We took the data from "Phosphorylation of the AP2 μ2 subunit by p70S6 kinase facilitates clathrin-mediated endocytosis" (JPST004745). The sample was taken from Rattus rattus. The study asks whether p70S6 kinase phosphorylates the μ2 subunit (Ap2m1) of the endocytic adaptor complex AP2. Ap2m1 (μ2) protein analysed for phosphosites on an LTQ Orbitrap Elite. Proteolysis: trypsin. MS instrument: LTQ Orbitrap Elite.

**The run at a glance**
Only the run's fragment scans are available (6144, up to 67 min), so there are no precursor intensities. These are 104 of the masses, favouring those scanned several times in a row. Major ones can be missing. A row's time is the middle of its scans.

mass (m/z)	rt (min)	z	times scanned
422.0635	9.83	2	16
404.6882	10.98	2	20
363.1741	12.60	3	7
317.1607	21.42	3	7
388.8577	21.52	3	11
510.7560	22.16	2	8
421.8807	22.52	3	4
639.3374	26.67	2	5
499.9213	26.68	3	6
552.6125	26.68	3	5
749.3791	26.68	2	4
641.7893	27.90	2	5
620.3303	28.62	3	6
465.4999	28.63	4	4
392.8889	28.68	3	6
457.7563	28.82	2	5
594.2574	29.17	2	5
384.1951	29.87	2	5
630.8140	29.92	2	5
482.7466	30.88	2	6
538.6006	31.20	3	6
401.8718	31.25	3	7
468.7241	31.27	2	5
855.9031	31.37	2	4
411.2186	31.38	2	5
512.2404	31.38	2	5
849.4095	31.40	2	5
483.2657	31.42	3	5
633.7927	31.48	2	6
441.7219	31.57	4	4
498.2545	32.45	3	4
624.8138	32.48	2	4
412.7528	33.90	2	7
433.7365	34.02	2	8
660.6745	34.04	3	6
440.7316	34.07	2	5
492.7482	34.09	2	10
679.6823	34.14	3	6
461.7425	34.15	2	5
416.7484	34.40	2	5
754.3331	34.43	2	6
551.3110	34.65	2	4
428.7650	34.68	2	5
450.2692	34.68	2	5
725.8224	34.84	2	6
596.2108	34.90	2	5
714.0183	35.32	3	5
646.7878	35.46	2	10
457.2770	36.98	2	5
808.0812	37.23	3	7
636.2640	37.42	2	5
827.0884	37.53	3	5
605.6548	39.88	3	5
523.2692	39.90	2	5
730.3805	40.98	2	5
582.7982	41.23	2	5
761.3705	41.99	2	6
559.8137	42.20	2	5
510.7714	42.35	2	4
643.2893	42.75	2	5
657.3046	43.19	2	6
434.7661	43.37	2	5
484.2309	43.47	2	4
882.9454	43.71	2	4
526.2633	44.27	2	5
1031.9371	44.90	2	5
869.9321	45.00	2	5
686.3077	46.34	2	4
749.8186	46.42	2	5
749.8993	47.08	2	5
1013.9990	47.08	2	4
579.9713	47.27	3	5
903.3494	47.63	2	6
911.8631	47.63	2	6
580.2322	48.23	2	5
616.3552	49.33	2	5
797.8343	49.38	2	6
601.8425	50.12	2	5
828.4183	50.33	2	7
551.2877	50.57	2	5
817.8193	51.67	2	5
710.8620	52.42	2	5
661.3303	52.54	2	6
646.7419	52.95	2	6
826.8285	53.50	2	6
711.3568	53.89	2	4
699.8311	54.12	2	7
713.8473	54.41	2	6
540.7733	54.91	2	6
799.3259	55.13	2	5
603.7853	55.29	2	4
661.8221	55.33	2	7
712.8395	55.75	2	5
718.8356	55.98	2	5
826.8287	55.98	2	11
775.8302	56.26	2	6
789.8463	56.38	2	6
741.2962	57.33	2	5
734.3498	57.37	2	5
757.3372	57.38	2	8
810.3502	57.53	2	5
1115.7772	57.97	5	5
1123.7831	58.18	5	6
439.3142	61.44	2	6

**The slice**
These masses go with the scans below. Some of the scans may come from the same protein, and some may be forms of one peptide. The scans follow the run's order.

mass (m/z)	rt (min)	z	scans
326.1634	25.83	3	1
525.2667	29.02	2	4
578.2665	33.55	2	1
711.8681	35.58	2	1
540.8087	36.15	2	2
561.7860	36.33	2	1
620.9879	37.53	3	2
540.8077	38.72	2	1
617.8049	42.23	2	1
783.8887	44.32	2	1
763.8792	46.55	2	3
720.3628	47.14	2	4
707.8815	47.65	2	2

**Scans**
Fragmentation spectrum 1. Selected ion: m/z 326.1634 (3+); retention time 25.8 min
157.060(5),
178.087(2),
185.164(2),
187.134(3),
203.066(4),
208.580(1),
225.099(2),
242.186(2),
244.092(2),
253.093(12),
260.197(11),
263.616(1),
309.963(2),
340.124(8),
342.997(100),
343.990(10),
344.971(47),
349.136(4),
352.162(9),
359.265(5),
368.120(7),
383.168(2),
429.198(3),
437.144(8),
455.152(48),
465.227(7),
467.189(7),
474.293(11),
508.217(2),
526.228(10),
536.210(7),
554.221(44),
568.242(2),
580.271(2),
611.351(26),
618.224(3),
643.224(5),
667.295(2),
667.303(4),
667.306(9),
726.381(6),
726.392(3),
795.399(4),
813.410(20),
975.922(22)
Peptide matches: {"YSDHDVIK": "99%"}
Interpreted peaks: y2 +IK (260.197) | y3 +V (359.265) | y4 +D (474.293) | y5 +H (611.351) | y6 +D (726.381) | y7 +S (813.410) | y2-H2O (242.186) | y7-H2O (795.399)

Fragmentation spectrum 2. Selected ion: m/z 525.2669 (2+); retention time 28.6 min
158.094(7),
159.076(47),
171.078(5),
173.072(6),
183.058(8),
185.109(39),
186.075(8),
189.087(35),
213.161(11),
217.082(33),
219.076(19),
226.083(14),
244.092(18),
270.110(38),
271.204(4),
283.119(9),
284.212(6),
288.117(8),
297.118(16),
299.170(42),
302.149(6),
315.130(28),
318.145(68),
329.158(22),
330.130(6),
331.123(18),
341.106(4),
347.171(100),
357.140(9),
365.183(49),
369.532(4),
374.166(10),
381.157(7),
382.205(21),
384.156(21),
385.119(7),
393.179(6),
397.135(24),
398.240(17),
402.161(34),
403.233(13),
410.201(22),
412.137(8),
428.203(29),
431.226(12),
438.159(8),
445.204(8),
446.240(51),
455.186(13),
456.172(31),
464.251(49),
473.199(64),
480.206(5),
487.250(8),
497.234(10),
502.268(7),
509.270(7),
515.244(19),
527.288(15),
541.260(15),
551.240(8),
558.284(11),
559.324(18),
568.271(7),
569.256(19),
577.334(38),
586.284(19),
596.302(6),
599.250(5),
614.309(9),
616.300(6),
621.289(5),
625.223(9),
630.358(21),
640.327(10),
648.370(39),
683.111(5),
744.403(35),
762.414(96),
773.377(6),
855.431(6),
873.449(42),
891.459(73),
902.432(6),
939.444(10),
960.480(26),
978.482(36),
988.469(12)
Peptide matches: {"ASENAIVW(diox)K": "90%"}
Interpreted peaks: y2 +W(diox)K (365.183) | y3 +V (464.251) | y4 +I (577.334) | y5 +A (648.370) | y6 +N (762.414) | y7 +E (891.459) | y8 +S (978.482) | b2 +AS (159.076) | b3 +E (288.117) | b4 +N (402.161) | b5 +A (473.199) | b6 +I (586.284) | y2-H2O (347.171) | y3-H2O (446.240) | y4-H2O (559.324) | y7-H2O (873.449) | y8-H2O (960.480) | b3-H2O (270.110) | b4-H2O (384.156) | b5-H2O (455.186) | b5-NH3 (456.172) | b6-H2O (568.271) | b6-NH3 (569.256) | a4 (374.166) | a5 (445.204) | a6 (558.284) | internal-SE-CO (189.087) | internal-IV (213.161) | internal-SE (217.082) | internal-EN-H2O (226.083) | internal-EN (244.092) | internal-ENA-H2O (297.118) | internal-NAI (299.170) | internal-ENA (315.130) | internal-VW(diox) (318.145) | internal-SEN (331.123) | internal-NAIV (398.240) | internal-IVW(diox) (431.226) | internal-AIVW(diox) (502.268)

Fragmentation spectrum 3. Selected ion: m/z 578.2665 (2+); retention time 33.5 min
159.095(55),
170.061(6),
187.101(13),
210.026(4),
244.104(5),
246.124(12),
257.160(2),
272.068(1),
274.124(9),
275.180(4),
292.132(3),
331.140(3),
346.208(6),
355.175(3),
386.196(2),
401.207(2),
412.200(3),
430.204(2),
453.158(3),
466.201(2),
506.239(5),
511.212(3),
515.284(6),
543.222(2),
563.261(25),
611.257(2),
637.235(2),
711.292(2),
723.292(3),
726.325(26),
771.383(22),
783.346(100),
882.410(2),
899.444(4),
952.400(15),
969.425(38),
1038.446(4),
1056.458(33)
Peptide matches: {"VSWGYGC(cam)AQK": "99%"}
Interpreted peaks: y3 +AQK (346.208) | y4 +C(cam) (506.239) | y5 +G (563.261) | y6 +Y (726.325) | y7 +G (783.346) | y8 +W (969.425) | y9 +S (1056.458) | b4 (430.204) | y2-H2O (257.160) | y8-NH3 (952.400) | y9-H2O (1038.446) | b3-H2O (355.175) | b4-H2O (412.200) | internal-SWG (331.140)

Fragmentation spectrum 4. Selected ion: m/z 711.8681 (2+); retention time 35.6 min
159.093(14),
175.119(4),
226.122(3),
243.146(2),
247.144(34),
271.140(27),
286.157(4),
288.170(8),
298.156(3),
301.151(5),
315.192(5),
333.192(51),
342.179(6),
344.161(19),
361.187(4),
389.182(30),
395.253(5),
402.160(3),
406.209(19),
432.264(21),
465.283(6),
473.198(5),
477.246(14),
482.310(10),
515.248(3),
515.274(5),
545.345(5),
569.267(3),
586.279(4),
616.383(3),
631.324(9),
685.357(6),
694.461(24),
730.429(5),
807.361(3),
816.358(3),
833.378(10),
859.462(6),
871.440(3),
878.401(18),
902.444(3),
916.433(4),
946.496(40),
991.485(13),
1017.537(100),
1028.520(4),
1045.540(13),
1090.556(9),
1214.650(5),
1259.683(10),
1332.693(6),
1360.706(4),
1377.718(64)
Peptide matches: {"YK(glut)ASENAIVWK": "85%", "something else": "15%"}
Interpreted peaks: y2 +WK (333.192) | y3 +V (432.264) | y4 +I (545.345) | y5 +A (616.383) | y6 +N (730.429) | y7 +E (859.462) | y8 +S (946.496) | y9 +A (1017.537) | y10 +K(glut) (1259.683) | b3 +YK(glut)A (477.246) | b6 +SEN (807.361) | b7 +A (878.401) | b8 +I (991.485) | b9 +V (1090.556) | internal-VW (286.157) | W immonium (159.093)

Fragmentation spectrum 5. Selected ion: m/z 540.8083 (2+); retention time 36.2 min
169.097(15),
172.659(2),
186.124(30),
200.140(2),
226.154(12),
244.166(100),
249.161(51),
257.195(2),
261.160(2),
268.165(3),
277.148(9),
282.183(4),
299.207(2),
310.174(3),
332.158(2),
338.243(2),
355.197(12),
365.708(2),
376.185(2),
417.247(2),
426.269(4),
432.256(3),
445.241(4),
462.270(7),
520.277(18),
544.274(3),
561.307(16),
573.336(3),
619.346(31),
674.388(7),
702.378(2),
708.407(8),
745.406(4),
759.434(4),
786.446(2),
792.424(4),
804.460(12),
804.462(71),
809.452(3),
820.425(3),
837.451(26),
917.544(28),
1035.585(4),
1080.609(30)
Peptide matches: {"YLK(cam)VFEPK": "90%"}
Interpreted peaks: y2 +PK (244.166) | y4 +FE (520.277) | y5 +V (619.346) | y5^2 (310.174) | y6 +K(cam) (804.462) | y7 +L (917.544) | b3 +YLK(cam) (462.270) | b5 +VF (708.407) | b6 +E (837.451) | y2-H2O (226.154) | y3-H2O (355.197) | y6-H2O (786.446) | b3-NH3 (445.241) | b6-NH3 (820.425) | a2 (249.161) | a6 (809.452) | p (1080.609) | internal-LK(cam) (299.207) | internal-VFE (376.185) | internal-K(cam)VFE (561.307)

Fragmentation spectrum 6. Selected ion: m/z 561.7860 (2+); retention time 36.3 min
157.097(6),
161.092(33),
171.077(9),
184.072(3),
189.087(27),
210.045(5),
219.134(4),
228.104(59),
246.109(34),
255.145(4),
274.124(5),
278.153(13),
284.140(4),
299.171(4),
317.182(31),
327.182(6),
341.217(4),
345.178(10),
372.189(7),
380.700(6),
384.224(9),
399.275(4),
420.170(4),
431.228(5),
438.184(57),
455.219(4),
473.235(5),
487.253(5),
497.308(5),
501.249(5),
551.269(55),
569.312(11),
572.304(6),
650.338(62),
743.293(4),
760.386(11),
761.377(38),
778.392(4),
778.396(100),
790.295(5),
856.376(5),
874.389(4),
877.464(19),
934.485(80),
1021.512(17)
Peptide matches: {"TSGVQVIC(cam)MK": "99%"}
Interpreted peaks: y2 +MK (278.153) | y3 +C(cam) (438.184) | y4 +I (551.269) | y5 +V (650.338) | y6 +Q (778.396) | y7 +V (877.464) | y8 +G (934.485) | y9 +S (1021.512) | b2 +TS (189.087) | b3 +G (246.109) | b4 +V (345.178) | b5 +Q (473.235) | b6 +V (572.304) | b2-H2O (171.077) | a2 (161.092) | a4 (317.182) | internal-GV (157.097) | internal-IC(cam) (274.124) | internal-QVI (341.217) | internal-SGVQ (372.189) | internal-GVQV (384.224) | internal-QVIC(cam) (501.249)

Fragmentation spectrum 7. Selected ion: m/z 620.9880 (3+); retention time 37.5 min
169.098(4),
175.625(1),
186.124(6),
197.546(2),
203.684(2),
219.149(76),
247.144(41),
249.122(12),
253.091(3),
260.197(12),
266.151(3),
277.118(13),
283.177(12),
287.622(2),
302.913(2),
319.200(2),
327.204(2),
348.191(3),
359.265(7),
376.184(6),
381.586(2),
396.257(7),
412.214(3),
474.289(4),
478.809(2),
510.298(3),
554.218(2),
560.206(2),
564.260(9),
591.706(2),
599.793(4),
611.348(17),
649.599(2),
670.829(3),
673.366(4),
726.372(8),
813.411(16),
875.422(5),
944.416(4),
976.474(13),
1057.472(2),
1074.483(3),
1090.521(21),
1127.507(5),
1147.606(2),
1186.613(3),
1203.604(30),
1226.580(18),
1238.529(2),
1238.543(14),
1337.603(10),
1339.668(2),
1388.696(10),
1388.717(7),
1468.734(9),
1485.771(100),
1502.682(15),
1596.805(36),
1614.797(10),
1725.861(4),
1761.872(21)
Against scan 1, the neutral mass is about 884.47 Da heavier. Shared peaks include that scan's y2, y3, y4, y5, y6 and y7.
Peptide matches: {"VFEPK(cam)LNYSDHDVIK": "90%"}
Interpreted peaks: y2 +IK (260.197) | y3 +V (359.265) | y4 +D (474.289) | y5 +H (611.348) | y6 +D (726.372) | y7 +S (813.411) | y8 +Y (976.474) | y9 +N (1090.521) | y10 +L (1203.604) | y11 +K(cam) (1388.717) | y12 +P (1485.771) | y13 +E (1614.797) | y14 +F (1761.872) | b2 +VF (247.144) | b3 +E (376.184) | b12 (1502.682) | y12-NH3 (1468.734) | y13-H2O (1596.805) | a2 (219.149) | a3 (348.191) | internal-FE-CO (249.122) | internal-DH (253.091) | internal-FE (277.118) | internal-PK(cam) (283.177) | internal-PK(cam)L (396.257) | internal-PK(cam)LNY (673.366)

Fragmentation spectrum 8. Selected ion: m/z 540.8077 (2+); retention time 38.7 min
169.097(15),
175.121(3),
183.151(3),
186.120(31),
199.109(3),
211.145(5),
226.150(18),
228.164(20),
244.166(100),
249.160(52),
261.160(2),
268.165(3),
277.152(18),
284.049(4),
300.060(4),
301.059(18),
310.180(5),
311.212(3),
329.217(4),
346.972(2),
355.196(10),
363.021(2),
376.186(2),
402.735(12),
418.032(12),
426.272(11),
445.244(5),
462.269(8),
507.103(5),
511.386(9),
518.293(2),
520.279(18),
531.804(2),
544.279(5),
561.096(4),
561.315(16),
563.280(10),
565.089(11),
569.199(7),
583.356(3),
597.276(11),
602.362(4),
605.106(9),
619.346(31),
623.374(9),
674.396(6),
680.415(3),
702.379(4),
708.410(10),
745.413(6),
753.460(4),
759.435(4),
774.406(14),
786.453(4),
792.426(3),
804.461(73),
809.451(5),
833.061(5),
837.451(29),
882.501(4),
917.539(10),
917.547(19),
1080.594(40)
Same precursor as scan 5, but 3 min later. The peaks in common include scan 5's b5, b6, y2, y4, y5, y5^2, y6 and y7.
Peptide matches: {"YLK(cam)VFEPK": "90%"}
Interpreted peaks: y2 +PK (244.166) | y4 +FE (520.279) | y5 +V (619.346) | y5^2 (310.180) | y6 +K(cam) (804.461) | y6^2 (402.735) | y7 +L (917.547) | b2 +YL (277.152) | b3 +K(cam) (462.269) | b5 +VF (708.410) | b6 +E (837.451) | y3-H2O (355.196) | y6-H2O (786.453) | b3-NH3 (445.244) | a2 (249.160) | a5 (680.415) | a6 (809.451) | p-H2O^2 (531.804) | internal-VFE (376.186)

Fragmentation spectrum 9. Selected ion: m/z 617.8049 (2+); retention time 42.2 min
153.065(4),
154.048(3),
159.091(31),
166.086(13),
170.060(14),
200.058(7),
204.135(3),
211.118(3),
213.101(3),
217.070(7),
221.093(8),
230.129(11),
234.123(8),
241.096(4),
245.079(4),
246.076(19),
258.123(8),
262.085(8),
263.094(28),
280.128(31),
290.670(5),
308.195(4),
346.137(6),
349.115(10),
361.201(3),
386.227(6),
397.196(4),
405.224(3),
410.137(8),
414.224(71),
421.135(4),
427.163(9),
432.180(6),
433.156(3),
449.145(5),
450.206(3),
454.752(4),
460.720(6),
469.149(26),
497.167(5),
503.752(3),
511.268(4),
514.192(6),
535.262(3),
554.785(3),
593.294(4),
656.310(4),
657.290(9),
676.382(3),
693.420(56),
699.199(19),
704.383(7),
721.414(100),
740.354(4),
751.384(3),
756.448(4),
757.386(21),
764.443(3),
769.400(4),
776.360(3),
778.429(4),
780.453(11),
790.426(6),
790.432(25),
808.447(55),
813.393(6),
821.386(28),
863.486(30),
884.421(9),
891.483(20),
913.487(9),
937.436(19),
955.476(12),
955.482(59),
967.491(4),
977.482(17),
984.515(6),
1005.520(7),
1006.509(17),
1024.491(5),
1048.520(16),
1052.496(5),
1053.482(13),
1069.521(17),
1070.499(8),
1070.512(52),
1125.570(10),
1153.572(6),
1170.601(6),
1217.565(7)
Peptide matches: {"WARPPISM(ox)NF": "99%"}
Interpreted peaks: y1 +F (166.086) | y2 +N (280.128) | y3 +M(ox) (427.163) | y4 +S (514.192) | y7 +PPI (821.386) | y8 +R (977.482) | y9 +A (1048.520) | b2 +WA (258.123) | b3 +R (414.224) | b4 +P (511.268) | b6 +PI (721.414) | b7 +S (808.447) | b8 +M(ox) (955.482) | b9 +N (1069.521) | b9^2 (535.262) | y3-NH3 (410.137) | y4-NH3 (497.167) | y7-CH4SO (757.386) | y8-CH4SO (913.487) | b3-NH3 (397.196) | b6-NH3 (704.383) | b7-H2O (790.432) | b8-CH4SO (891.483) | b9-CH4SO (1005.520) | b9-NH3 (1052.496) | a2 (230.129) | a3 (386.227) | a6 (693.420) | a7 (780.453) | internal-M(ox)N (262.085) | internal-PPI (308.195) | internal-SM(ox)N (349.115) | W immonium (159.091)

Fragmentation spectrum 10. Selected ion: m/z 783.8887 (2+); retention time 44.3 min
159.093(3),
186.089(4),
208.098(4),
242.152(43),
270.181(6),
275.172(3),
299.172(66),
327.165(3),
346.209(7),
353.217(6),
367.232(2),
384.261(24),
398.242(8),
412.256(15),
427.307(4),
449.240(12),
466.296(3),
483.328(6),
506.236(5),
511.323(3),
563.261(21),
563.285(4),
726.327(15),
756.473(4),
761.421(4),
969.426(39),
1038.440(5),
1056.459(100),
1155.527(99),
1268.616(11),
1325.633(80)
Against scan 3, this peptide measures about 411.24 Da heavier. Recurring here: that scan's y3, y4, y5, y6, y8 and y9.
Peptide matches: {"LQGIVSWGYGC(cam)AQK": "99%"}
Interpreted peaks: y2 +QK (275.172) | y3 +A (346.209) | y4 +C(cam) (506.236) | y5 +G (563.261) | y6 +Y (726.327) | y8 +WG (969.426) | y9 +S (1056.459) | y10 +V (1155.527) | y11 +I (1268.616) | y12 +G (1325.633) | b2 +LQ (242.152) | b3 +G (299.172) | b4 +I (412.256) | b5 +V (511.323) | y9-H2O (1038.440) | a4 (384.261) | a5 (483.328) | internal-QG (186.089) | internal-GIV (270.181) | internal-QGIV (398.242) | W immonium (159.093)

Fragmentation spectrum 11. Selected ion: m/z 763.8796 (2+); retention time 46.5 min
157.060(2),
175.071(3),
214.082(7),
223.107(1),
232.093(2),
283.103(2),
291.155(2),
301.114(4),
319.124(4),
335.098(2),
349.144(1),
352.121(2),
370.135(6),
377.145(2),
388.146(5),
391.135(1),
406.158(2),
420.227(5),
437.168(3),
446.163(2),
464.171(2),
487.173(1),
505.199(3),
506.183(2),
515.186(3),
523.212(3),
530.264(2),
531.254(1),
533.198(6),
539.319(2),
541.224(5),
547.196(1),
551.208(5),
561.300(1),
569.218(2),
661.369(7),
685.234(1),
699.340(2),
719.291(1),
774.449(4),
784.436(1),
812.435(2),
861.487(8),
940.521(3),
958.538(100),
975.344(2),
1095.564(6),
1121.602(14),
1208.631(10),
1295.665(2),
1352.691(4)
Peptide matches: {"SSGSSYPSLLQC(cam)LK": "99%"}
Interpreted peaks: y3 +C(cam)LK (420.227) | y5 +LQ (661.369) | y6 +L (774.449) | y7 +S (861.487) | y8 +P (958.538) | y9 +Y (1121.602) | y9^2 (561.300) | y10 +S (1208.631) | y11 +S (1295.665) | y12 +G (1352.691) | b2 +SS (175.071) | b3 +G (232.093) | b4 +S (319.124) | b5 +S (406.158) | b6 +Y (569.218) | y4-NH3 (531.254) | y8-H2O (940.521) | b2-H2O (157.060) | b3-H2O (214.082) | b4-H2O (301.114) | b5-H2O (388.146) | b6-H2O (551.208) | a6 (541.224) | internal-PSLLQ (539.319)

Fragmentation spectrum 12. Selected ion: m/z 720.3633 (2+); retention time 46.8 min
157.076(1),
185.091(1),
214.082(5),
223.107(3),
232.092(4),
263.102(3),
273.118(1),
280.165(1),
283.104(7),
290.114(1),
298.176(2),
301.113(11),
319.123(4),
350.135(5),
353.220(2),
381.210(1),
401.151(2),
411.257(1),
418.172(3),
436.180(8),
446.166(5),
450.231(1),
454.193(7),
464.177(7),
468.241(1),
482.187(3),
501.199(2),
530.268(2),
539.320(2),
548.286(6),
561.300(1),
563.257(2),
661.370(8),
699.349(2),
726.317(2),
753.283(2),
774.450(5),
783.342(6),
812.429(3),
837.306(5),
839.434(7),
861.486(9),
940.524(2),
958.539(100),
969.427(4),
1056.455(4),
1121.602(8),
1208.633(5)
Relative to scan 11, this peptide measures about 87.03 Da lighter. Shared peaks include scan 11's y5, y6, y7, y8, y9, y9^2 and y10. Moved by the same mass: that scan's b4 to 232.092 (b3 here), b5 to 319.123 (b4 here), b6 to 482.187 (b5 here).
Peptide matches: {"SGSSYPSLLQC(cam)LK": "99%"}
Interpreted peaks: y4 (548.286) | y5 +L (661.370) | y6 +L (774.450) | y7 +S (861.486) | y8 +P (958.539) | y9 +Y (1121.602) | y9^2 (561.300) | y10 +S (1208.633) | b3 +SGS (232.092) | b4 +S (319.123) | b5 +Y (482.187) | y8-H2O (940.524) | b3-H2O (214.082) | b4-H2O (301.113) | b5-H2O (464.177) | a5 (454.193) | internal-PS (185.091) | internal-PSL-H2O (280.165) | internal-PSL (298.176) | internal-PSLL (411.257) | internal-PSLLQ (539.320) | internal-PSLLQC(cam) (699.349)

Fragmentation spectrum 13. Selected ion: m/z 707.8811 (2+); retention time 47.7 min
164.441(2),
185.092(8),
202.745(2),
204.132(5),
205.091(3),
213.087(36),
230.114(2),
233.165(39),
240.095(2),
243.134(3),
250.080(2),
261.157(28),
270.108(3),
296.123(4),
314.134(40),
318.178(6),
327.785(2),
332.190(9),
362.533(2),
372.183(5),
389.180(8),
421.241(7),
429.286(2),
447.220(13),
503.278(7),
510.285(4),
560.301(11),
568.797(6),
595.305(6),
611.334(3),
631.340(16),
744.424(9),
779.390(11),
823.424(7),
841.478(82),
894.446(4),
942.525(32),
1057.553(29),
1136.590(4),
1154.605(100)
Peptide matches: {"LFPDAP(ox)LALEANK": "35%", "something else": "65%"}
Interpreted peaks: y3 +ANK (332.190) | y9 (942.525) | y10 +D (1057.553) | b2 +LF (261.157) | b11 (1154.605) | y11-H2O^2 (568.797) | b8-H2O (823.424) | b11-H2O (1136.590) | a2 (233.165) | internal-AP(ox) (185.092) | internal-PD (213.087) | internal-LE (243.134) | internal-P(ox)LALEA (611.334)

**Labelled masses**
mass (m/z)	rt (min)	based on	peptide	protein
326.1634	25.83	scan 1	YSDHDVIK	Ap2m1
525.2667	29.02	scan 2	ASENAIVW(diox)K	Ap2m1
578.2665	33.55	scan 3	VSWGYGC(cam)AQK	Trypsin (P00761) of Sus scrofa, a contaminant
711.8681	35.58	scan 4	YK(glut)ASENAIVWK	Ap2m1
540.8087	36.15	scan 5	YLK(cam)VFEPK	Ap2m1
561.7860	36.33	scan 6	TSGVQVIC(cam)MK	Ap2m1
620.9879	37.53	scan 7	VFEPK(cam)LNYSDHDVIK	Ap2m1
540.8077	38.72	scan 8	YLK(cam)VFEPK	Ap2m1
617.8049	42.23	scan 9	WARPPISM(ox)NF	Ap2m1
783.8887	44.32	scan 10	LQGIVSWGYGC(cam)AQK	Trypsin (P00761) of Sus scrofa, a contaminant
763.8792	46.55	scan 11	SSGSSYPSLLQC(cam)LK	Trypsin (P00761) of Sus scrofa, a contaminant
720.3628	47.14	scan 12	SGSSYPSLLQC(cam)LK	Trypsin (P00761) of Sus scrofa, a contaminant
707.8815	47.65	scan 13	LFPDAP(ox)LALEANK (only a guess)	Ilf3, if the peptide is right

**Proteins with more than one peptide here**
- Scans 1, 2, 4, 5, 6, 7, 8 and 9: 7 peptides of AP-2 complex subunit mu (Ap2m1, P84092, Rattus norvegicus). These scans cover residues 330-339, 344-354, 381-390 and 403-420 of its 435 residues.
- Scans 3, 10, 11 and 12: 4 peptides of Trypsin (P00761, Sus scrofa), a common contaminant. These scans cover residues 134-147 and 195-208 of its 231 residues.